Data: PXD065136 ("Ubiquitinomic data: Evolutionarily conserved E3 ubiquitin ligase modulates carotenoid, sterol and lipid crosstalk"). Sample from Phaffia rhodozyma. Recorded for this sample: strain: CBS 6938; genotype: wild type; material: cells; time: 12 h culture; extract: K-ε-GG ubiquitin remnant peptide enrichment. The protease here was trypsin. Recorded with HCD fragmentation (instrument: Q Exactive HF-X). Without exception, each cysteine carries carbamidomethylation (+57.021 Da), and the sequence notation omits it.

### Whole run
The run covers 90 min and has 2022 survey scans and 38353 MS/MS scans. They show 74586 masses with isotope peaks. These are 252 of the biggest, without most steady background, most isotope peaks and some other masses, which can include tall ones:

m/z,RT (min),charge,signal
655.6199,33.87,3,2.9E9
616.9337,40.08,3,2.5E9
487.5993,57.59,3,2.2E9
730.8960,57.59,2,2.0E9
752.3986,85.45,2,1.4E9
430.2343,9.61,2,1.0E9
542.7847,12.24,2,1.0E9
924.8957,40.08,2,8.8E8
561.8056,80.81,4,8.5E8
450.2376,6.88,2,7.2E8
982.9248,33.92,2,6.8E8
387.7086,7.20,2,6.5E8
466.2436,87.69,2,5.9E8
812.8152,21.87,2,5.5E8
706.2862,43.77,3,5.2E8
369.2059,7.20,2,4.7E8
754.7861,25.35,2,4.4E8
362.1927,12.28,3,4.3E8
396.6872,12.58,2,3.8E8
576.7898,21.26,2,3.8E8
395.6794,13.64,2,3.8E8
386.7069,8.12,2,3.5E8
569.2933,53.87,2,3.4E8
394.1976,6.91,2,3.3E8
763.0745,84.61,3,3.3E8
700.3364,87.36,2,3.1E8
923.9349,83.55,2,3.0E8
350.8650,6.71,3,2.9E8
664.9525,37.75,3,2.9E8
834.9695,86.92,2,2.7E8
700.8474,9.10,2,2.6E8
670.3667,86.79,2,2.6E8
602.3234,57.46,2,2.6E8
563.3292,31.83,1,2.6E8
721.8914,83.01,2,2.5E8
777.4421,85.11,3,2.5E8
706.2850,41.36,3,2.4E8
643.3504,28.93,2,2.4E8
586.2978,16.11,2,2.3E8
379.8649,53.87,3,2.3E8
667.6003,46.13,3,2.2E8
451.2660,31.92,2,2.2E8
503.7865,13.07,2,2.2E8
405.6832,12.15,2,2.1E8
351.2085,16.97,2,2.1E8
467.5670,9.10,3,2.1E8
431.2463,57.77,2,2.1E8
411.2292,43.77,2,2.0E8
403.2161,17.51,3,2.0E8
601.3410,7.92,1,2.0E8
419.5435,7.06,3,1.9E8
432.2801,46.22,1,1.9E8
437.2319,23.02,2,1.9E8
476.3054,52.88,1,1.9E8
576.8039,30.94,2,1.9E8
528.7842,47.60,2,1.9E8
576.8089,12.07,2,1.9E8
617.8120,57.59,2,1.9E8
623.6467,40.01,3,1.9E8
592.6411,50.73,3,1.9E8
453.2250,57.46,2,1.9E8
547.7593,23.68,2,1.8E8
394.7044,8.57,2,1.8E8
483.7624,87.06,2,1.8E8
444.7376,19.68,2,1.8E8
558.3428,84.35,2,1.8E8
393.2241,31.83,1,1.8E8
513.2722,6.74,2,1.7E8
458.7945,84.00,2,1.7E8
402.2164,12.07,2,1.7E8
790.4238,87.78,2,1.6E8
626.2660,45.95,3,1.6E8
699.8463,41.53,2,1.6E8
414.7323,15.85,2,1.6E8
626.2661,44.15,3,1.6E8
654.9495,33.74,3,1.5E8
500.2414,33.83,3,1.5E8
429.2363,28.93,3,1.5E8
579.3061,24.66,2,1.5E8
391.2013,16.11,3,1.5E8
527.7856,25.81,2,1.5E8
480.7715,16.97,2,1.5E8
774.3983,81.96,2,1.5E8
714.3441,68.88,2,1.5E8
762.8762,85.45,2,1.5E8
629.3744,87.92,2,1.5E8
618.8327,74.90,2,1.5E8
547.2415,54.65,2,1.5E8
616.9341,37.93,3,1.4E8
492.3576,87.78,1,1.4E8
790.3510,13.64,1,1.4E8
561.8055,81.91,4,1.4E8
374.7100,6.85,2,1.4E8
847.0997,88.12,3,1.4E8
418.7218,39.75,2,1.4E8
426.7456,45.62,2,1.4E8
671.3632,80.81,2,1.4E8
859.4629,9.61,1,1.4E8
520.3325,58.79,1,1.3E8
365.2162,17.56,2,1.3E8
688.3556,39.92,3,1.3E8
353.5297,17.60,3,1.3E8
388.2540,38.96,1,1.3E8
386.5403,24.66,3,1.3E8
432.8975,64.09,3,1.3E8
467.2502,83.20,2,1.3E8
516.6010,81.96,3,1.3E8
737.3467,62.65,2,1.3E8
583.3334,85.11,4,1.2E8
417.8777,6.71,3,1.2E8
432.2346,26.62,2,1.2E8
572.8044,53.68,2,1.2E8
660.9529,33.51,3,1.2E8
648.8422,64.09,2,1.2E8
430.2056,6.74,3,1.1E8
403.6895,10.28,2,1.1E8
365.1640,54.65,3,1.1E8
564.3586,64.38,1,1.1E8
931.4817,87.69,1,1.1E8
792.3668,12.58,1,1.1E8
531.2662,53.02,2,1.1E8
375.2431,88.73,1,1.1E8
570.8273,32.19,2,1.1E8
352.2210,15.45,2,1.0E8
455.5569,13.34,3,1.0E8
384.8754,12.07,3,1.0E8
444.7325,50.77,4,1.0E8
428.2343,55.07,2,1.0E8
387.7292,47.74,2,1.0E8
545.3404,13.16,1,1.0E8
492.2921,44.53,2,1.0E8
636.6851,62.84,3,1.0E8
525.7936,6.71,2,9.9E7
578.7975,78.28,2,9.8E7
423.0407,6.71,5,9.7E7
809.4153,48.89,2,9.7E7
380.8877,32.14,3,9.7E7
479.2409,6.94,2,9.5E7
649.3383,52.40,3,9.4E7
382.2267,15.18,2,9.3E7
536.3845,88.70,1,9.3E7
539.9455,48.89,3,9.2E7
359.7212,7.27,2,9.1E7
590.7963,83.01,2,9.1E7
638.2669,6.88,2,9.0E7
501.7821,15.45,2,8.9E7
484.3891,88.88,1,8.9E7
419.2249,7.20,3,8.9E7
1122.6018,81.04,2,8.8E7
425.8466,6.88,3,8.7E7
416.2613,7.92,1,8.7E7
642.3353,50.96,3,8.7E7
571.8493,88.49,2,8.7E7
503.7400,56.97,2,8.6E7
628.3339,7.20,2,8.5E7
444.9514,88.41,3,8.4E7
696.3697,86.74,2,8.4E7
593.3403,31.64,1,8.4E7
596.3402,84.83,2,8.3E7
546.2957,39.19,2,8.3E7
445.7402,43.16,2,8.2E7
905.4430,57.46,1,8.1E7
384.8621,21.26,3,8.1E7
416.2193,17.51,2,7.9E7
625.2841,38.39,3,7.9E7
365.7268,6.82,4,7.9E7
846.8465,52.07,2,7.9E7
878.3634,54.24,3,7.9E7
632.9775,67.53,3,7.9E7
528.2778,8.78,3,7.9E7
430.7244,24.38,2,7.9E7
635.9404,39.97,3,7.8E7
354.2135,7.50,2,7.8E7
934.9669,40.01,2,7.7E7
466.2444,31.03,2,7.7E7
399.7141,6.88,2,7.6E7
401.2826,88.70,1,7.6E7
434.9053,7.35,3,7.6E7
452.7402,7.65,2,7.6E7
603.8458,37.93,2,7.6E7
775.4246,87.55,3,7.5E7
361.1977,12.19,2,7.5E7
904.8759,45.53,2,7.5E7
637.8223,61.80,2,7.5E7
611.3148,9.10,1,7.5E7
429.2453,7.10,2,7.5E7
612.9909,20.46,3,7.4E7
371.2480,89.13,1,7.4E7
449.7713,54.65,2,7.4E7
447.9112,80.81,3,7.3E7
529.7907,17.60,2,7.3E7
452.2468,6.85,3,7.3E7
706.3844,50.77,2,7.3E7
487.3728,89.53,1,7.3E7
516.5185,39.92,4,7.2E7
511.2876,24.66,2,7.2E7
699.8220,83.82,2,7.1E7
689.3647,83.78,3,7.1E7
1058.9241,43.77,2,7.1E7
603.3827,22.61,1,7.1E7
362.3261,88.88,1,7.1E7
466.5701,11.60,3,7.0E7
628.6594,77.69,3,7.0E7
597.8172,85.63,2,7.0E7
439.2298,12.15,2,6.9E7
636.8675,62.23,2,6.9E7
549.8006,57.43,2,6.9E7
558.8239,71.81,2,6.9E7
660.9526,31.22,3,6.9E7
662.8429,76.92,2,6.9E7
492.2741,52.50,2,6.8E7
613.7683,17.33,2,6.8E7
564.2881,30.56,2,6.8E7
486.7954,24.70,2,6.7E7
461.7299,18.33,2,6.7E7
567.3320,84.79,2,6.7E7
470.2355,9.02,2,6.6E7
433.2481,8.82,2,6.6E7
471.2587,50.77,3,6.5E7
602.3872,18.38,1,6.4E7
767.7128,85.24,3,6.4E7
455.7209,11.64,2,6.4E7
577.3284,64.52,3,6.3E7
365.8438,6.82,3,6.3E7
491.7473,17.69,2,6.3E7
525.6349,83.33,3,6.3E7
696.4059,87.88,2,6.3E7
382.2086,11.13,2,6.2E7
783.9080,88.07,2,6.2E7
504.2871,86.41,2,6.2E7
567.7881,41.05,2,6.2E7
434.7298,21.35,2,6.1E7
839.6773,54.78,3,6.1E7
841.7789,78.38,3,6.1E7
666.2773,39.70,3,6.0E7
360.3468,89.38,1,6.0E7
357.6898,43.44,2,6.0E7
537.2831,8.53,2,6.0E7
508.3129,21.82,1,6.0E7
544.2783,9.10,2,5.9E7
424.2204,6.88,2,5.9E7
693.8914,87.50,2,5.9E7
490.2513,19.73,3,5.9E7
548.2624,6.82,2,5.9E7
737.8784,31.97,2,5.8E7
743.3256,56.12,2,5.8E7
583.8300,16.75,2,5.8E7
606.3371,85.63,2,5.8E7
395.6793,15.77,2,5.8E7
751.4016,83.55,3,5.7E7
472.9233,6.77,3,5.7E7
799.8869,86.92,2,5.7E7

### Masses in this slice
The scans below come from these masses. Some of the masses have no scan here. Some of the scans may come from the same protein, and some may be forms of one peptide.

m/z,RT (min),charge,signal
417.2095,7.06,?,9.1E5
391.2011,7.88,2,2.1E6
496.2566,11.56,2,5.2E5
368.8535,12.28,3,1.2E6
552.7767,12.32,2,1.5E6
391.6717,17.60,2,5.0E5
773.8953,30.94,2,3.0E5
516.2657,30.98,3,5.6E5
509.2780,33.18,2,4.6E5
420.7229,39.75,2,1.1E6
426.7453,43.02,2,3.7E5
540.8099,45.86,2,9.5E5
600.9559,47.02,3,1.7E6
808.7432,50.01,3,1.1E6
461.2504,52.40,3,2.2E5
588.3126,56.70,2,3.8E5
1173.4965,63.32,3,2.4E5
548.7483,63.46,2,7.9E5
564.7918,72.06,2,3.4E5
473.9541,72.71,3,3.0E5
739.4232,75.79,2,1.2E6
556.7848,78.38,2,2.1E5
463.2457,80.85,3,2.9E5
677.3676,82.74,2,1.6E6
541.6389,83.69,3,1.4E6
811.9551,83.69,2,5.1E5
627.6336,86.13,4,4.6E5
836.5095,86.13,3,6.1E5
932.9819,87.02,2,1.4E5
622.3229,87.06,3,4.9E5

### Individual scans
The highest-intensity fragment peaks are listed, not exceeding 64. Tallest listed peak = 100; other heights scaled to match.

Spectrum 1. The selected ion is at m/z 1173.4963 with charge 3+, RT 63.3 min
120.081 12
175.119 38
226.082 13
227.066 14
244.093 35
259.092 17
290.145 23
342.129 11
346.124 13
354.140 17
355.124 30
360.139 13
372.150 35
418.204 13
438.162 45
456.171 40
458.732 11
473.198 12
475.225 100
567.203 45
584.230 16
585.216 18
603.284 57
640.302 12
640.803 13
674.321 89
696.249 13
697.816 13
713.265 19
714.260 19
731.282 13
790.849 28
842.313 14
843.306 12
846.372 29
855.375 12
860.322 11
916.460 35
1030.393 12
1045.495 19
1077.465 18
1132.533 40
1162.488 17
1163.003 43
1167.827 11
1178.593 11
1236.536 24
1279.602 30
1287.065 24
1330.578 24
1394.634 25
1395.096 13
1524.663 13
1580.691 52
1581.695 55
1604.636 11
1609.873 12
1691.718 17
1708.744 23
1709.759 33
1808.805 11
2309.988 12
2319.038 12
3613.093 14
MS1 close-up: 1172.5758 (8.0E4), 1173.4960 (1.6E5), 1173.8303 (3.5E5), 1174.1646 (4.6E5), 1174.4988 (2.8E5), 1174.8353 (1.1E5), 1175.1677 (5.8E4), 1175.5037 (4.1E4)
Peaks accounted for: 175.119: y1, 290.145: y2, 418.204: y3, 475.225: y4, 603.284: y5, 674.321: y6, 916.460: y7, 458.732: y7++, 1045.495: y8, 1132.533: y9, 1279.602: y10, 640.302: y10++, 1394.634: y11, 697.816: y11++, 1580.691: y13, 790.849: y13++, 1708.744: y14, 244.093: b2, 372.150: b3, 473.198: b4, 731.282: b6, 860.322: b7, 1691.718: y14-NH3, 846.372: y14-NH3++, 226.082: b2-H2O, 227.066: b2-NH3, 354.140: b3-H2O, 355.124: b3-NH3, 456.171: b4-NH3, 584.230: b5-H2O, 585.216: b5-NH3, 713.265: b6-H2O, 714.260: b6-NH3, 842.313: b7-H2O, 843.306: b7-NH3, 1030.393: b9-H2O, 1167.827: prec-NH3+++, 259.092: internal-EE, 342.129: internal-TEE-H2O, 346.124: internal-EES, 360.139: internal-TEE, 120.081: immonium F, 640.803: y10++ isotope, 1581.695: y13 isotope, 1709.759: y14 isotope
Top candidate: QDQTEEESTFGNTDEVQGEDFSEK[GG]AQGQDR (99%)
Source protein: Uncharacterized protein (A0A0F7STV6, Phaffia rhodozyma)

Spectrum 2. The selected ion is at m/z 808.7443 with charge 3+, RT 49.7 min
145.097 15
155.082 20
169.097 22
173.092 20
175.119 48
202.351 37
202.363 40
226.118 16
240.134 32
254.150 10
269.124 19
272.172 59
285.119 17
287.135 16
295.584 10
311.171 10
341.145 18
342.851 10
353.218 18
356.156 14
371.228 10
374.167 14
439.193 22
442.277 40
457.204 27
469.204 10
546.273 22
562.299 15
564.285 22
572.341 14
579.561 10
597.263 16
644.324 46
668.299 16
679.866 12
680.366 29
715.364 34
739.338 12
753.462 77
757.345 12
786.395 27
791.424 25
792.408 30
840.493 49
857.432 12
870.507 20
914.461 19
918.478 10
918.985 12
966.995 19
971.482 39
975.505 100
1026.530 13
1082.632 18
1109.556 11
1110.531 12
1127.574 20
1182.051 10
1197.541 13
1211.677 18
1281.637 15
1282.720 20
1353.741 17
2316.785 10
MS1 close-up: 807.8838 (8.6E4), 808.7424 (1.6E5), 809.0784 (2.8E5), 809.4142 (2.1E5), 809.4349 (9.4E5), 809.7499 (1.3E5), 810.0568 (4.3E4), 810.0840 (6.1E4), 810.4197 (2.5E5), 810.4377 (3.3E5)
Peaks accounted for: 175.119: y1, 272.172: y2, 442.277: y4, 753.462: y7, 840.493: y8, 1082.632: y9, 1211.677: y10, 1282.720: y11, 1353.741: y12, 975.505: y17++, 173.092: b2, 287.135: b3, 374.167: b4, 966.995: y17-NH3++, 155.082: b2-H2O, 269.124: b3-H2O, 356.156: b4-H2O, 457.204: b5-H2O, 145.097: a2, 226.118: internal-PQ, 341.145: internal-PQD, 469.204: internal-PQDQ, 597.263: internal-PQDQQ, 668.299: internal-PQDQQA
Top candidate: ATNSTPQDQQAAEK[GG]SPTIGIPR (99%)
Source protein: Rac GTPase-activating protein BCR/ABR (A0A0F7SQ11, Phaffia rhodozyma)

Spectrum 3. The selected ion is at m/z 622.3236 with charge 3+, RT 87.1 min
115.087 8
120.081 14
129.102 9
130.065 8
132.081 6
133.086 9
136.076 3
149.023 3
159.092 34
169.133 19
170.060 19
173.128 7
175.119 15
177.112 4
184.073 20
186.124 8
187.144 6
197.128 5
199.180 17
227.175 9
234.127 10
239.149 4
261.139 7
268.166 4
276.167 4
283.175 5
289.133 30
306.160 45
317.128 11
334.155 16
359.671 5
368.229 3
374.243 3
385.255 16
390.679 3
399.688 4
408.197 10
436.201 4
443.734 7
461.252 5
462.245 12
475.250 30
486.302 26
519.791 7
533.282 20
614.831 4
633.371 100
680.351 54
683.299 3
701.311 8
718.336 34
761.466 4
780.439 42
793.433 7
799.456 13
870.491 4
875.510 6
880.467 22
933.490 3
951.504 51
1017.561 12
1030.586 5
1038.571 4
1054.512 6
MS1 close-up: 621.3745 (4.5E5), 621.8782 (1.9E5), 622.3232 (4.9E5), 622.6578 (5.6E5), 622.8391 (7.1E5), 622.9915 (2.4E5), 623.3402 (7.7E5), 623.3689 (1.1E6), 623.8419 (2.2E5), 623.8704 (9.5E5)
Peaks accounted for: 175.119: y1, 276.167: y2, 462.245: y3, 533.282: y4, 680.351: y5, 793.433: y6, 880.467: y7, 951.504: y8, 186.124: b2, 718.336: b7, 359.671: b7++, 408.197: b8++, 933.490: y8-H2O, 701.311: b7-NH3, 399.688: b8-NH3++, 1054.512: b11-H2O, 268.166: internal-PVA, 120.081: immonium F, 159.092: immonium W
Top candidate: GKETSTNPVASIFAWTR (99%)
Source protein: isocitrate dehydrogenase (NADP(+)) (A0A0F7SID6, Phaffia rhodozyma)

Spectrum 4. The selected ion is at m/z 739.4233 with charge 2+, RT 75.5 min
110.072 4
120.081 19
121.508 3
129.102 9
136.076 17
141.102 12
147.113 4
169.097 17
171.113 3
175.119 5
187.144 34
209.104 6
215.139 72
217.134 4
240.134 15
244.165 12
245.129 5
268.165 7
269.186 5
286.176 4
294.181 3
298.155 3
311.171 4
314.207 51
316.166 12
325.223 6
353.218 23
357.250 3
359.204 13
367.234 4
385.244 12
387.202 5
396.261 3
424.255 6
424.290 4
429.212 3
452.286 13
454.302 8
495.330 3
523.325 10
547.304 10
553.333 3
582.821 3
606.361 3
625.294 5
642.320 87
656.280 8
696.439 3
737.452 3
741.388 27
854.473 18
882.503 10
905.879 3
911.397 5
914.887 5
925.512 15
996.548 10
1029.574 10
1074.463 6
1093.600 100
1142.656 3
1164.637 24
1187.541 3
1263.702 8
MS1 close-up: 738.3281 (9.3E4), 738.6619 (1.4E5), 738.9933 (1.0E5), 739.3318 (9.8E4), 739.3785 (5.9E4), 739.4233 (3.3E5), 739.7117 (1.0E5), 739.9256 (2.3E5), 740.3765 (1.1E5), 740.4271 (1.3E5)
Peaks accounted for: 175.119: y1, 359.204: y3, 642.320: y6, 741.388: y7, 854.473: y8, 925.512: y9, 996.548: y10, 1093.600: y11, 547.304: y11++, 1164.637: y12, 582.821: y12++, 1263.702: y13, 215.139: b2, 314.207: b3, 385.244: b4, 553.333: b6, 737.452: b8, 625.294: y6-NH3, 367.234: b4-H2O, 606.361: b7-H2O, 187.144: a2, 357.250: a4, 141.102: internal-AP-CO, 169.097: internal-AP, 171.113: internal-VA, 240.134: internal-APA, 268.165: internal-VAP, 311.171: internal-APAA, 353.218: internal-PAAL, 452.286: internal-PAALV
Top candidate: TLVAPAALVPGEPSR (99%)
Source protein: Phosphatidate cytidylyltransferase, mitochondrial (A0A0F7SSZ8, Phaffia rhodozyma)

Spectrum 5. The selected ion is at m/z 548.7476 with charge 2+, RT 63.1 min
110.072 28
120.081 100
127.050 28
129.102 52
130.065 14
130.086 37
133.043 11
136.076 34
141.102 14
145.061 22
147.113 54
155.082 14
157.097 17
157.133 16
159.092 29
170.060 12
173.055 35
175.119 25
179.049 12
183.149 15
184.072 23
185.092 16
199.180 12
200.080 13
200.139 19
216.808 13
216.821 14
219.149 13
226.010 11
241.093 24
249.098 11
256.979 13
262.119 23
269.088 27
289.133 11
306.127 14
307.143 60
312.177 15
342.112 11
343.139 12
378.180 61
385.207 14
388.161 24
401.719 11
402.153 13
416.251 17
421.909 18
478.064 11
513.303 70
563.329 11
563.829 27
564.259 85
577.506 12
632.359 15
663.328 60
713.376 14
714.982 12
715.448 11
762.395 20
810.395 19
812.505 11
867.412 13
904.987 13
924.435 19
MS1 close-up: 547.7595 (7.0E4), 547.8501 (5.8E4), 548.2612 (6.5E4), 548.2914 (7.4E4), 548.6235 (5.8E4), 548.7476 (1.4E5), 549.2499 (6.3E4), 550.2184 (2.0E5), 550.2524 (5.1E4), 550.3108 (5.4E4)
Peaks accounted for: 147.113: y1, 307.143: y2, 378.180: y3, 564.259: y4, 663.328: y5, 810.395: y6, 867.412: y7, 924.435: y8, 173.055: b2, 129.102: y1-H2O, 130.086: y1-NH3, 289.133: y2-H2O, 269.088: b4-H2O, 145.061: a2, 262.119: internal-GGF, 120.081: immonium F, 133.043: immonium C(cam), 159.092: immonium W
Top candidate: GDGGFVWACK (99%)
Source protein: isocitrate dehydrogenase (NADP(+)) (A0A0F7SID6, Phaffia rhodozyma)

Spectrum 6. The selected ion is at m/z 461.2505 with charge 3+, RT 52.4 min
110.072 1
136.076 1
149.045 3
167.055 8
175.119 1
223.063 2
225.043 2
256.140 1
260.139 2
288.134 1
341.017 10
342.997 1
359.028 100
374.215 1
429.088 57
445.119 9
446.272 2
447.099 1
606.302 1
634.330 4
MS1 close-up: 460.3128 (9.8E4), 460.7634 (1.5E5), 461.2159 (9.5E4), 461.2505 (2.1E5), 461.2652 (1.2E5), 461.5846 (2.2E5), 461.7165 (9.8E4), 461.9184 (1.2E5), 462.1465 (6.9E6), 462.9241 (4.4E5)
Peaks accounted for: 175.119: y1, 446.272: y4, 606.302: y5, 110.072: immonium H
Top candidate: LAHQVNLCSALR (90%)
Source protein: Phosphatidate cytidylyltransferase, mitochondrial (A0A0F7SSZ8, Phaffia rhodozyma)

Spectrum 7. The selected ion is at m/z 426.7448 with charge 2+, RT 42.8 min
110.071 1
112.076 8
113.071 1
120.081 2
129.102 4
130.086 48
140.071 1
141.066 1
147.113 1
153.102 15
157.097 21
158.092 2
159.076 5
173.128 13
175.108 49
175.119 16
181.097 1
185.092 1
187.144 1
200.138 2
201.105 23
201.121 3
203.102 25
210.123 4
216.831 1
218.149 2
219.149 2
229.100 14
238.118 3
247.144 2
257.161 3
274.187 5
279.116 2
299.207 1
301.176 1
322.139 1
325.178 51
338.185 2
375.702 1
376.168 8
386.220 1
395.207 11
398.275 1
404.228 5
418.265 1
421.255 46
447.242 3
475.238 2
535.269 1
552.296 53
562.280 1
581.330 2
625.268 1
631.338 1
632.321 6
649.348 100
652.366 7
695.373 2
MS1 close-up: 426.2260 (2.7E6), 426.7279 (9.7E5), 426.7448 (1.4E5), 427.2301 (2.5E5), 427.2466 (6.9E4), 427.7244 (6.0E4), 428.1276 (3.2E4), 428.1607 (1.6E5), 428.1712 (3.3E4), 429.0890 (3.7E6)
Peaks accounted for: 147.113: y1, 218.149: y2, 418.265: y4, 581.330: y5, 652.366: y6, 201.121: b2, 129.102: y1-H2O, 130.086: y1-NH3, 200.138: y2-H2O, 173.128: a2
Top candidate: SLAYSLAK (90%)
Source protein: Phosphatidate cytidylyltransferase, mitochondrial (A0A0F7SSZ8, Phaffia rhodozyma)

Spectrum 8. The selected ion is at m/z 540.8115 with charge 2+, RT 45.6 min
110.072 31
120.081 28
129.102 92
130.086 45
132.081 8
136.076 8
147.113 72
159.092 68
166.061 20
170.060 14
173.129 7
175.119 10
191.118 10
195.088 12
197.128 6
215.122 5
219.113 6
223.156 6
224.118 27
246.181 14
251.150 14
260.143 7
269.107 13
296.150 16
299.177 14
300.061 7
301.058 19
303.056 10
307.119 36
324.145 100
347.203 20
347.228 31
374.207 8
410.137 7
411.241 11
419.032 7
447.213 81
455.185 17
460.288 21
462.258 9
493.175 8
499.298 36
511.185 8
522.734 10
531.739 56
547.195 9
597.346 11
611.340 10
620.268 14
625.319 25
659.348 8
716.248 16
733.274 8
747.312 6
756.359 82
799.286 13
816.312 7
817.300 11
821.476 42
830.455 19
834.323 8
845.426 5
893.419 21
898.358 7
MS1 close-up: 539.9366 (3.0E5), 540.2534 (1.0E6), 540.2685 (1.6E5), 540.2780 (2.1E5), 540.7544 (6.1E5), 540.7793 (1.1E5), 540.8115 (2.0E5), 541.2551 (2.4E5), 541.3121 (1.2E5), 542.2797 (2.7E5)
Peaks accounted for: 147.113: y1, 611.340: y5, 821.476: y7, 411.241: y7++, 260.143: b2, 129.102: y1-H2O, 130.086: y1-NH3, 136.076: immonium Y
Top candidate: KMPLYLSTK (90%)
Source protein: isocitrate dehydrogenase (NADP(+)) (A0A0F7SID6, Phaffia rhodozyma)
Likely interfering peptide: WHMYDTVK (2+), giving 246.181: y2, 324.145: b2, 347.228: y3, 455.185: b3, 462.258: y4, 625.319: y5, 733.274: b5, 756.359: y6, 834.323: b6, 893.419: y7

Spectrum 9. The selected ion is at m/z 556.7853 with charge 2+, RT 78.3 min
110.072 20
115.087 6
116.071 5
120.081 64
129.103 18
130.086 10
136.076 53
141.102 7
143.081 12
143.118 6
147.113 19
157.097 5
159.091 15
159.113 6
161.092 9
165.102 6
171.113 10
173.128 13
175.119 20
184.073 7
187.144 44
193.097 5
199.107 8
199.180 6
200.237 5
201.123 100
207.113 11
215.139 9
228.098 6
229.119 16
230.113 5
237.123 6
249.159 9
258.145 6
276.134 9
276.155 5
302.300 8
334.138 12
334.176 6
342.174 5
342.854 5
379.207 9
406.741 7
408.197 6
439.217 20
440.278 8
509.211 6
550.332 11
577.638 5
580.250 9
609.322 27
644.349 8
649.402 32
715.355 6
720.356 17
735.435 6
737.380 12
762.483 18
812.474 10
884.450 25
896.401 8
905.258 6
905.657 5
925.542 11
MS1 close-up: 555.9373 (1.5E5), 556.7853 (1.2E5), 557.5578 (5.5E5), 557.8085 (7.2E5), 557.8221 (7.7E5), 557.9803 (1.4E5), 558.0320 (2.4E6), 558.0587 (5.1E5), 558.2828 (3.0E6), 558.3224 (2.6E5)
Peaks accounted for: 147.113: y1, 276.155: y2, 439.217: y3, 609.322: y5, 737.380: y6, 884.450: y7, 229.119: b2, 129.103: y1-H2O, 130.086: y1-NH3, 258.145: y2-H2O, 720.356: y6-NH3, 201.123: a2, 143.118: internal-GI-CO, 171.113: internal-GI, 276.134: internal-FQ, 334.176: internal-GIY, 120.081: immonium F, 136.076: immonium Y
Top candidate: DIFQGIYEK (95%)
Source protein: isocitrate dehydrogenase (NADP(+)) (A0A0F7SID6, Phaffia rhodozyma)

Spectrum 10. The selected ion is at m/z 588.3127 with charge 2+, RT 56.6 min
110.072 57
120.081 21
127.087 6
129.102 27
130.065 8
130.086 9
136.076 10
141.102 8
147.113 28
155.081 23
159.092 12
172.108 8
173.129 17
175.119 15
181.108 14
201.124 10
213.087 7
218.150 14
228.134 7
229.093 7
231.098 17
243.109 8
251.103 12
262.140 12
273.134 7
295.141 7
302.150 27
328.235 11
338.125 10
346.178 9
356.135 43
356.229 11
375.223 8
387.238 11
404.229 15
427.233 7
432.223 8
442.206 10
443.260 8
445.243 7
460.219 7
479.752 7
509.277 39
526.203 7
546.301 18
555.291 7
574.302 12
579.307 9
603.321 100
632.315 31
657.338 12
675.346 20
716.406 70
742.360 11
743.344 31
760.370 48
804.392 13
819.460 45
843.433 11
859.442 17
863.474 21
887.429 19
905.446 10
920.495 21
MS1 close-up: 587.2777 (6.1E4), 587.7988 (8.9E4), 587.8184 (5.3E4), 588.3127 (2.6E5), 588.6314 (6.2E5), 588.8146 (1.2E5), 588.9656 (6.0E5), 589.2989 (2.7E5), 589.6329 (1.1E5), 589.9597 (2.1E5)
Peaks accounted for: 175.119: y1, 546.301: y6, 603.321: y7, 716.406: y8, 863.474: y9, 920.495: y10, 509.277: y11++, 460.219: b5, 295.141: b4-H2O, 442.206: b5-H2O, 555.291: b6-H2O, 228.134: a3, 432.223: a5, 579.307: prec-H2O++, 243.109: internal-GGGA, 302.150: internal-PGF, 120.081: immonium F
Top candidate: TGPGFLGGGASVR (99%)
Source protein: Uncharacterized protein (A0A0F7STD3, Phaffia rhodozyma)

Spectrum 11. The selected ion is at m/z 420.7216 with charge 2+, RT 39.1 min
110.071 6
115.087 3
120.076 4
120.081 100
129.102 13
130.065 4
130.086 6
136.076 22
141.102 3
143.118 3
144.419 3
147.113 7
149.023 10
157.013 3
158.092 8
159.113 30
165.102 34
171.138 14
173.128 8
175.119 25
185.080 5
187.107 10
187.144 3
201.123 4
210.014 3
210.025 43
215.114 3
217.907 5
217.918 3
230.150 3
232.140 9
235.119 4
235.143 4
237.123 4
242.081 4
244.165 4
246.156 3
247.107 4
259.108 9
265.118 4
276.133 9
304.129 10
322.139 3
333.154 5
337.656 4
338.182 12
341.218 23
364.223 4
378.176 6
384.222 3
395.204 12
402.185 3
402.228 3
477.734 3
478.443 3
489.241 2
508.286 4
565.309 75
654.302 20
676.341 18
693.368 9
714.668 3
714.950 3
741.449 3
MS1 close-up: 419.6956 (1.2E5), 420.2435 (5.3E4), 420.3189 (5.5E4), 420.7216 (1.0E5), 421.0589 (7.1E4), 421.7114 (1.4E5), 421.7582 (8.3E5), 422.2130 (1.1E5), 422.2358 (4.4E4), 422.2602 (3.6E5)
Peaks accounted for: 175.119: y1, 232.140: y2, 395.204: y3, 508.286: y4, 565.309: y5, 693.368: y6, 276.133: b2, 333.154: b3, 158.092: y1-NH3, 215.114: y2-NH3, 378.176: y3-NH3, 676.341: y6-NH3, 259.108: b2-NH3, 120.081: immonium F, 136.076: immonium Y
Top candidate: FQGIYGR (99%)
Source protein: Phosphatidate cytidylyltransferase, mitochondrial (A0A0F7SSZ8, Phaffia rhodozyma)

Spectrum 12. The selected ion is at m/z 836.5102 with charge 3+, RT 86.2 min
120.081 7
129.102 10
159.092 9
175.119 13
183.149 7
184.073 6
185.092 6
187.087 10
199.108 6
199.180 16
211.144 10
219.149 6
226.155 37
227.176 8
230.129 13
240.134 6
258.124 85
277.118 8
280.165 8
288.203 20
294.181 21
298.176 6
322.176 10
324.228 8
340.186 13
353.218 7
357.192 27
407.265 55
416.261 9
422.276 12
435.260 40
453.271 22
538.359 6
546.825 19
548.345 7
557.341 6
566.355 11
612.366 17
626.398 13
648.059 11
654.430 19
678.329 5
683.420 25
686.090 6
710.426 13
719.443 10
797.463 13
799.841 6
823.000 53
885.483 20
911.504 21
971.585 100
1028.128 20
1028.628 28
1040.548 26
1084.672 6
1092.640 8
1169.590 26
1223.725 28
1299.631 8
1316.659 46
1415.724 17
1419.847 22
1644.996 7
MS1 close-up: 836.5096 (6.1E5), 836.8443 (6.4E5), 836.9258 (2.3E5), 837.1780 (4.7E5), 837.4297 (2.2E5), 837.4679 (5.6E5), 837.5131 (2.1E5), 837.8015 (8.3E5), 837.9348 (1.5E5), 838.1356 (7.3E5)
Peaks accounted for: 175.119: y1, 654.430: y6, 1223.725: y11, 612.366: y11++, 1419.847: y13, 710.426: y13++, 1644.996: y15, 823.000: y15++, 971.585: y18++, 1028.128: y19++, 1084.672: y20++, 340.186: b3, 453.271: b4, 566.355: b5, 322.176: b3-H2O, 435.260: b4-H2O, 548.345: b5-H2O, 199.108: a2, 538.359: a5, 280.165: internal-IPS-H2O, 294.181: internal-PVP, 298.176: internal-IPS, 324.228: internal-PII, 422.276: internal-PKPV, 159.092: immonium W, 1028.628: y19++ isotope
Top candidate: EPIIIPSIPKPVPGWTKPIVIGR (90%)
Source protein: isocitrate dehydrogenase (NADP(+)) (A0A0F7SID6, Phaffia rhodozyma)
Likely interfering peptide: AWVFEENNGPLQLR (2+), giving 258.124: b2, 288.203: y2, 357.192: b3, 416.261: y3, 626.398: y5, 683.420: y6, 797.463: y7, 911.504: y8, 1040.548: y9, 1169.590: y10, 1316.659: y11, 1415.724: y12

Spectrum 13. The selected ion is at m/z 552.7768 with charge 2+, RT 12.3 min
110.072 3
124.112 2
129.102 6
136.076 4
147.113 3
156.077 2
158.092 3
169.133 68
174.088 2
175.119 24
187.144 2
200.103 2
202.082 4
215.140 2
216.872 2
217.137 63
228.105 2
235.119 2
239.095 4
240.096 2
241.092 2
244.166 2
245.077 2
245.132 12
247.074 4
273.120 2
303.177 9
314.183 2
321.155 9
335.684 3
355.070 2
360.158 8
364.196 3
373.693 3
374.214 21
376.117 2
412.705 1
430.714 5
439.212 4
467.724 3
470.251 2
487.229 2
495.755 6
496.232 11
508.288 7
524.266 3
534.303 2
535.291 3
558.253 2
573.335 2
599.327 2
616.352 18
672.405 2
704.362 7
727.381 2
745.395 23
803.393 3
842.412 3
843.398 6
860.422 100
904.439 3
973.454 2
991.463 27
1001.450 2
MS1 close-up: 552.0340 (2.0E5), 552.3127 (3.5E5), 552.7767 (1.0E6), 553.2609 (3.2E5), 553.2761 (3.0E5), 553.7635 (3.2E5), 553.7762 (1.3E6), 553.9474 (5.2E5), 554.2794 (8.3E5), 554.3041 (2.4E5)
Peaks accounted for: 175.119: y1, 303.177: y2, 374.214: y3, 616.352: y4, 745.395: y5, 860.422: y6, 430.714: y6++, 991.463: y7, 496.232: y7++, 245.132: b2, 360.158: b3, 158.092: y1-NH3, 599.327: y4-NH3, 727.381: y5-H2O, 364.196: y5-H2O++, 842.412: y6-H2O, 843.398: y6-NH3, 973.454: y7-H2O, 487.229: y7-H2O++, 217.137: a2, 200.103: internal-AQ, 245.077: internal-DE, 247.074: internal-MD, 314.183: internal-K[GG]A, 376.117: internal-MDE, 558.253: internal-DEK[GG]A
Top candidate: LMDEK[GG]AQR (99%)
Source protein: Shr3 amino acid permease chaperone (A0A0F7SS38, Phaffia rhodozyma)
Likely interfering peptide: NSAEPHWHK (2+), giving 147.113: y1, 202.082: b2, 273.120: b3, 470.251: y3, 704.362: y5, 904.439: y7

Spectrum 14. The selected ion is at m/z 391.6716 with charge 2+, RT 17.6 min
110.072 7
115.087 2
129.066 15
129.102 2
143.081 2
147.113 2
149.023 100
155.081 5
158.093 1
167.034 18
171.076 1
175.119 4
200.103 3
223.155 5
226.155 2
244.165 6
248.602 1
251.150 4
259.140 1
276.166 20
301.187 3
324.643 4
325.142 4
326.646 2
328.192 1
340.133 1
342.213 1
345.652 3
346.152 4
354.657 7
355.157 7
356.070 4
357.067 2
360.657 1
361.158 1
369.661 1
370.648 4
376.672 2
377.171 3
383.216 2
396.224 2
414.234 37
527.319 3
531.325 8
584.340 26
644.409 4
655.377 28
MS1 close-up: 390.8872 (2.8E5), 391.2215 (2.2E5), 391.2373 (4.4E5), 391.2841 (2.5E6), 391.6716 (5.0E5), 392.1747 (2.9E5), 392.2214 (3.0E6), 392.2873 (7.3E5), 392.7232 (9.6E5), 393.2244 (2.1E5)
Peaks accounted for: nothing assigned
Top candidate: no reliable match

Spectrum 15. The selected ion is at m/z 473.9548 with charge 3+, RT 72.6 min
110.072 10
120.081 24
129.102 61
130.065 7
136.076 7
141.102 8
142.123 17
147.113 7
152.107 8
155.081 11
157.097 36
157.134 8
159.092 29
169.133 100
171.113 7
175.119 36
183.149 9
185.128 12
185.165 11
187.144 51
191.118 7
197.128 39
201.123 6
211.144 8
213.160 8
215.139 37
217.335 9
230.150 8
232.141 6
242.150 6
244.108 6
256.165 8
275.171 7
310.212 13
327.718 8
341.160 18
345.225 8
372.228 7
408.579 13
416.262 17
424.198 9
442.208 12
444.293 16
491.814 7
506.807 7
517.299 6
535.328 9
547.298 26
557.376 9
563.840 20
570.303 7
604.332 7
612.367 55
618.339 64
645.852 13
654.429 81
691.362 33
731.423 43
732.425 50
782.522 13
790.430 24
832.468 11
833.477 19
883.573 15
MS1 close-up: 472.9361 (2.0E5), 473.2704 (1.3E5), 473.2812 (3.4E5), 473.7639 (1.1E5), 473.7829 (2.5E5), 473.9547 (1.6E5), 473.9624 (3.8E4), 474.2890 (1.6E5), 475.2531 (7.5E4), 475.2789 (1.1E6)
Relative to scan 12, the neutral mass is about 1087.67 Da lighter. Shared peaks include scan 12's y1, y6 and y11++.
Peaks accounted for: 175.119: y1, 232.141: y2, 345.225: y3, 444.293: y4, 557.376: y5, 654.429: y6, 327.718: y6++, 782.522: y7, 883.573: y8, 535.328: y9++, 563.840: y10++, 612.367: y11++, 408.579: y11+++, 197.128: b2, 169.133: a2, 310.212: internal-PIV, 341.160: internal-PGW, 442.208: internal-PGWT, 570.303: internal-PGWTK, 159.092: immonium W
Top candidate: PVPGWTKPIVIGR (99%)
Source protein: isocitrate dehydrogenase (NADP(+)) (A0A0F7SID6, Phaffia rhodozyma)

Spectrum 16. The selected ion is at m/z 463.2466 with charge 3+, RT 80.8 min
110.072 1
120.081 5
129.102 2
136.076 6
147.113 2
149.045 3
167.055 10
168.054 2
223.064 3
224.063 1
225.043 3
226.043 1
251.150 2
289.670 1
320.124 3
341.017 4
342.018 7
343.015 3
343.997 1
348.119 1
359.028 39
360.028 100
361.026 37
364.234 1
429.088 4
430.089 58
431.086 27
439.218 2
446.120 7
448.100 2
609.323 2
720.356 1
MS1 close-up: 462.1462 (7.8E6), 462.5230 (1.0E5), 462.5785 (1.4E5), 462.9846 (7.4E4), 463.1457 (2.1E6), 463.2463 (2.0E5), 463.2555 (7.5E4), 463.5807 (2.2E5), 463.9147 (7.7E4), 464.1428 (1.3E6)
Compared with scan 9, the neutral mass is about 275.16 Da heavier. The peaks in common include scan 9's y1, y3 and y5.
Peaks accounted for: 147.113: y1, 439.218: y3, 609.323: y5, 129.102: y1-H2O, 720.356: y6-NH3, 120.081: immonium F, 136.076: immonium Y
Top candidate: FKDIFQGIYEK (65%)
Source protein: isocitrate dehydrogenase (NADP(+)) (A0A0F7SID6, Phaffia rhodozyma), if the peptide is right

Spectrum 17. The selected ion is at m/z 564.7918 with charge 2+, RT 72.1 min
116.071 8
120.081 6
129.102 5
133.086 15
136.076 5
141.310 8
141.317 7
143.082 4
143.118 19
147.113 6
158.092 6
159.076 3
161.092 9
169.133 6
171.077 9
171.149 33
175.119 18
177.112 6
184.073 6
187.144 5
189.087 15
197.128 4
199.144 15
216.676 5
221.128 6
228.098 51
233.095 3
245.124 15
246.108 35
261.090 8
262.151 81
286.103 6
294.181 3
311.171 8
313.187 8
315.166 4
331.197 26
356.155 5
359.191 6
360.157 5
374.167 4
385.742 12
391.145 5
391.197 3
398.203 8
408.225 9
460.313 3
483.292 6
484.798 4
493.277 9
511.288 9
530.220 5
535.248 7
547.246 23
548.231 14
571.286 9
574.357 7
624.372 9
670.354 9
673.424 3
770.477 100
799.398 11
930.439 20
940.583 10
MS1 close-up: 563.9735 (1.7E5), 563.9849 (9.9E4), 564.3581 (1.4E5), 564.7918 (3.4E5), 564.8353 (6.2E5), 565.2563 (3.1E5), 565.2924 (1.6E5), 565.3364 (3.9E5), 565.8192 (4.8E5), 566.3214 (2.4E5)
Peaks accounted for: 147.113: y1, 294.181: y2, 408.225: y3, 571.286: y4, 670.354: y5, 799.398: y6, 930.439: y7, 199.144: b2, 129.102: y1-H2O, 391.197: y3-NH3, 171.149: a2, 120.081: immonium F, 136.076: immonium Y
Top candidate: VVMEVYNFK (99%)
Source protein: isocitrate dehydrogenase (NADP(+)) (A0A0F7SID6, Phaffia rhodozyma)
Likely interfering peptide: STGIPVNSLLK (2+), giving 189.087: b2, 246.108: b3, 359.191: b4, 460.313: y4, 574.357: y5, 673.424: y6, 770.477: y7, 940.583: y9

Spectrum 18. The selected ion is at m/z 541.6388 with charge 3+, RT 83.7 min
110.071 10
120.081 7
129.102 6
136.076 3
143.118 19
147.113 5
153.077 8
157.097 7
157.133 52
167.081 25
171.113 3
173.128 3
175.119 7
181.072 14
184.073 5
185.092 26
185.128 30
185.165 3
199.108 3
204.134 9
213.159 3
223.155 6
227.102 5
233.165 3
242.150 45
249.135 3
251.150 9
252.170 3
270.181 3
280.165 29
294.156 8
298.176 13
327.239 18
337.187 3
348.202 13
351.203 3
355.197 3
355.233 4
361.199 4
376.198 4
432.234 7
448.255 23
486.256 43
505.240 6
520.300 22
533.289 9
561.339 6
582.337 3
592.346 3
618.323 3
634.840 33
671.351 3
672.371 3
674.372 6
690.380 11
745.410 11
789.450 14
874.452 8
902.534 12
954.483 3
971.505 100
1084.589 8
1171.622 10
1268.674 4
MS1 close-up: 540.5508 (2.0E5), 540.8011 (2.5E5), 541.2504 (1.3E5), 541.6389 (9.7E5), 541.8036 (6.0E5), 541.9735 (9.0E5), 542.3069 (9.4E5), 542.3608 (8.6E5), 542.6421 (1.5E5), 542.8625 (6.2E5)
Peaks accounted for: 175.119: y1, 361.199: y2, 432.234: y3, 674.372: y4, 745.410: y5, 874.452: y6, 971.505: y7, 486.256: y7++, 1084.589: y8, 1171.622: y9, 1268.674: y10, 634.840: y10++, 185.128: b2, 242.150: b3, 355.233: b4, 954.483: y7-NH3, 157.133: a2, 327.239: a4, 143.118: internal-LG-CO, 157.097: internal-PS-CO, 167.081: internal-PS-H2O, 171.113: internal-LG, 185.092: internal-PS, 199.108: internal-PE-CO, 227.102: internal-PE, 280.165: internal-IPS-H2O, 298.176: internal-IPS, 355.197: internal-GIPS
Top candidate: ALGIPSLPEAK[GG]AWR (99%)
Source protein: Rac GTPase-activating protein BCR/ABR (A0A0F7SQ11, Phaffia rhodozyma)

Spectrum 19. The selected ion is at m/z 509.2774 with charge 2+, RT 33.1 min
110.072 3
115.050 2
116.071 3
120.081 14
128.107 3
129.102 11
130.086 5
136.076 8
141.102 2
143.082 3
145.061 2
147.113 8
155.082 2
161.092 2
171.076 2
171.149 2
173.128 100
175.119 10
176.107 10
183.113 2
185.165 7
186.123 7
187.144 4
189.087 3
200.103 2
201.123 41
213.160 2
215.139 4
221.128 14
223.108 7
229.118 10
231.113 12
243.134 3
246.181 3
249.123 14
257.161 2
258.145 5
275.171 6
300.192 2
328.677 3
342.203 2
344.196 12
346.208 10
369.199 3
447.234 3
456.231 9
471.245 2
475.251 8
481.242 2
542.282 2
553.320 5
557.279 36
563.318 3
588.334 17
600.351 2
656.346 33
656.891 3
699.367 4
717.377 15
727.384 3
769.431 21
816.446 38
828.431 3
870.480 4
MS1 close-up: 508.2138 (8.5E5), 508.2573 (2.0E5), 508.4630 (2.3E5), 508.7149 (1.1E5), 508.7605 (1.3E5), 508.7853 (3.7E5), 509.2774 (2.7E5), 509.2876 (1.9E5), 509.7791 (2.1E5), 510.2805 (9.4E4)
Peaks accounted for: 175.119: y1, 369.199: y3, 456.231: y4, 557.279: y5, 656.346: y6, 328.677: y6++, 769.431: y7, 870.480: y8, 249.123: b2, 231.113: b2-H2O, 344.196: b3-H2O, 221.128: a2, 110.072: immonium H, 120.081: immonium F
Top candidate: FTIVTSGHR (99%)
Source protein: Phosphatidate cytidylyltransferase, mitochondrial (A0A0F7SSZ8, Phaffia rhodozyma)

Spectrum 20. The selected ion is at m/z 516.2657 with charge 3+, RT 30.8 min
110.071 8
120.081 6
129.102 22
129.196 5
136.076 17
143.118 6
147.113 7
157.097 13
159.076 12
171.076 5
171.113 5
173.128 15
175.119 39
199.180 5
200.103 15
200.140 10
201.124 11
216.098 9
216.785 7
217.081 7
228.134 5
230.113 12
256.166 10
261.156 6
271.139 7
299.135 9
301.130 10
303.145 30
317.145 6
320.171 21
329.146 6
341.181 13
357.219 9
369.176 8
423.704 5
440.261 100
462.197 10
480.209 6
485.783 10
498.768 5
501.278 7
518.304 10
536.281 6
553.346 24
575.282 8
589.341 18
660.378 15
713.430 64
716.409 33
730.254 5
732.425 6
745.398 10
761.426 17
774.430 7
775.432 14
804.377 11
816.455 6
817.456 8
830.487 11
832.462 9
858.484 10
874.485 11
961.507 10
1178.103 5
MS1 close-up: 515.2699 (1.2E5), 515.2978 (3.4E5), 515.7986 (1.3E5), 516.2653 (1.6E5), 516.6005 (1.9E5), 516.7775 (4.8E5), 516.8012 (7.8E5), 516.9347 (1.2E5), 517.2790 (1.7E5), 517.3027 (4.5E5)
Peaks accounted for: 175.119: y1, 518.304: y3, 589.341: y4, 660.378: y5, 761.426: y6, 832.462: y7, 961.507: y8, 217.081: b2, 501.278: y3-NH3, 536.281: y9-H2O++, 369.176: b4-H2O
Top candidate: ESAVAQEATAATK[GG]R (99%)
Source protein: Uncharacterized protein (A0A0F7STV6, Phaffia rhodozyma)

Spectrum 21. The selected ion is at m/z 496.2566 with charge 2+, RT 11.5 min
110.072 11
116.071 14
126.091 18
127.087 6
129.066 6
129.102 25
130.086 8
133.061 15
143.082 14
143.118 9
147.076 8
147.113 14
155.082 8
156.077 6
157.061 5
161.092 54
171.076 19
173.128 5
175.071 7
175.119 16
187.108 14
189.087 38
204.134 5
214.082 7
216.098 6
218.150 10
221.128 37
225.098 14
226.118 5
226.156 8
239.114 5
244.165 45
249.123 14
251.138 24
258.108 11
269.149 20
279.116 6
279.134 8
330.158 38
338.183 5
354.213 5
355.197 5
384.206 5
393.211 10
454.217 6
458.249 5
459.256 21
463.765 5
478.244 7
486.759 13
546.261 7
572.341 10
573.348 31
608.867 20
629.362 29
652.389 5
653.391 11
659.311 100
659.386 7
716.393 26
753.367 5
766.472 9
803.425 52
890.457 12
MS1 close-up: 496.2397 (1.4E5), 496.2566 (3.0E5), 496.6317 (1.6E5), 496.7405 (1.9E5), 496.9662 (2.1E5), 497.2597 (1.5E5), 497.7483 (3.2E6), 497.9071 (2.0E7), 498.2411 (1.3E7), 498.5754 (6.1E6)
Peaks accounted for: 147.113: y1, 244.165: y2, 459.256: y4, 572.341: y5, 629.362: y6, 716.393: y7, 803.425: y8, 890.457: y9, 189.087: b2, 129.102: y1-H2O, 130.086: y1-NH3, 226.156: y2-H2O, 354.213: y3-H2O, 355.197: y3-NH3, 393.211: y8-H2O++, 171.076: b2-H2O, 258.108: b3-H2O, 161.092: a2
Top candidate: TSSSGLSQPK (99%)
Source protein: Rac GTPase-activating protein BCR/ABR (A0A0F7SQ11, Phaffia rhodozyma)

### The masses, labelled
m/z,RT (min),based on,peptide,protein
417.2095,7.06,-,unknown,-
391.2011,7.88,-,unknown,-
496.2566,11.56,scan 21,TSSSGLSQPK,Rac GTPase-activating protein BCR/ABR (A0A0F7SQ11)
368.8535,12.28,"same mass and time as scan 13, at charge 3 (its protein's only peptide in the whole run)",LMDEK[GG]AQR,Shr3 amino acid permease chaperone (A0A0F7SS38) (rests on one peptide)
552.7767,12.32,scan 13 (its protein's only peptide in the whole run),LMDEK[GG]AQR,Shr3 amino acid permease chaperone (A0A0F7SS38) (rests on one peptide)
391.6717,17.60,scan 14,unknown,-
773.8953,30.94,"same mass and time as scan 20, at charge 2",ESAVAQEATAATK[GG]R,Uncharacterized protein (A0A0F7STV6)
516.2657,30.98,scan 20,ESAVAQEATAATK[GG]R,Uncharacterized protein (A0A0F7STV6)
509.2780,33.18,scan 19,FTIVTSGHR,"Phosphatidate cytidylyltransferase, mitochondrial (A0A0F7SSZ8)"
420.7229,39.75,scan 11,FQGIYGR,"Phosphatidate cytidylyltransferase, mitochondrial (A0A0F7SSZ8)"
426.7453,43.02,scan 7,SLAYSLAK,"Phosphatidate cytidylyltransferase, mitochondrial (A0A0F7SSZ8)"
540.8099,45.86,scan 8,KMPLYLSTK,isocitrate dehydrogenase (NADP(+)) (A0A0F7SID6)
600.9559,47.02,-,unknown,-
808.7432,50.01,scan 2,ATNSTPQDQQAAEK[GG]SPTIGIPR,Rac GTPase-activating protein BCR/ABR (A0A0F7SQ11)
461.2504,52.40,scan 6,LAHQVNLCSALR,"Phosphatidate cytidylyltransferase, mitochondrial (A0A0F7SSZ8)"
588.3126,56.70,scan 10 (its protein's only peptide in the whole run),TGPGFLGGGASVR,Uncharacterized protein (A0A0F7STD3) (rests on one peptide)
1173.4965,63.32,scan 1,QDQTEEESTFGNTDEVQGEDFSEK[GG]AQGQDR,Uncharacterized protein (A0A0F7STV6)
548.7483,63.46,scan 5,GDGGFVWACK,isocitrate dehydrogenase (NADP(+)) (A0A0F7SID6)
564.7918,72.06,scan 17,VVMEVYNFK,isocitrate dehydrogenase (NADP(+)) (A0A0F7SID6)
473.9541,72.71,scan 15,PVPGWTKPIVIGR,isocitrate dehydrogenase (NADP(+)) (A0A0F7SID6)
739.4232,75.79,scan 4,TLVAPAALVPGEPSR,"Phosphatidate cytidylyltransferase, mitochondrial (A0A0F7SSZ8)"
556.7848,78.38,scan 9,DIFQGIYEK,isocitrate dehydrogenase (NADP(+)) (A0A0F7SID6)
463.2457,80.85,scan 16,FKDIFQGIYEK (uncertain),"isocitrate dehydrogenase (NADP(+)) (A0A0F7SID6), if the peptide is right"
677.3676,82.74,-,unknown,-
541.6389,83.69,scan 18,ALGIPSLPEAK[GG]AWR,Rac GTPase-activating protein BCR/ABR (A0A0F7SQ11)
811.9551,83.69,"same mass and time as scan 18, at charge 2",ALGIPSLPEAK[GG]AWR,Rac GTPase-activating protein BCR/ABR (A0A0F7SQ11)
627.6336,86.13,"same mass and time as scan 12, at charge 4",EPIIIPSIPKPVPGWTKPIVIGR,isocitrate dehydrogenase (NADP(+)) (A0A0F7SID6)
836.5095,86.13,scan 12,EPIIIPSIPKPVPGWTKPIVIGR,isocitrate dehydrogenase (NADP(+)) (A0A0F7SID6)
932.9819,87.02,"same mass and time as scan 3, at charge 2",GKETSTNPVASIFAWTR,isocitrate dehydrogenase (NADP(+)) (A0A0F7SID6)
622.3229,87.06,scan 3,GKETSTNPVASIFAWTR,isocitrate dehydrogenase (NADP(+)) (A0A0F7SID6)

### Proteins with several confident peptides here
- Scans 1 and 20: 2 peptides of Uncharacterized protein (A0A0F7STV6, Phaffia rhodozyma). These scans cover residues 217-230 and 649-678 of its 726 residues.
- Scans 2, 18 and 21: 3 peptides of Rac GTPase-activating protein BCR/ABR (A0A0F7SQ11, Phaffia rhodozyma). These scans cover residues 703-712, 741-754 and 917-938 of its 1463 residues.
- Scans 3, 5, 8, 9, 12, 15 and 17: 7 peptides of isocitrate dehydrogenase (NADP(+)) (A0A0F7SID6, Phaffia rhodozyma). These scans cover residues 796-818, 851-859, 889-897, 910-918, 946-955 and 1007-1023 of its 1099 residues. Scan 16 may belong here too.
- Scans 4, 6, 7, 11 and 19: 5 peptides of Phosphatidate cytidylyltransferase, mitochondrial (A0A0F7SSZ8, Phaffia rhodozyma). These scans cover residues 76-90, 321-329, 686-697, 749-755 and 859-866 of its 898 residues.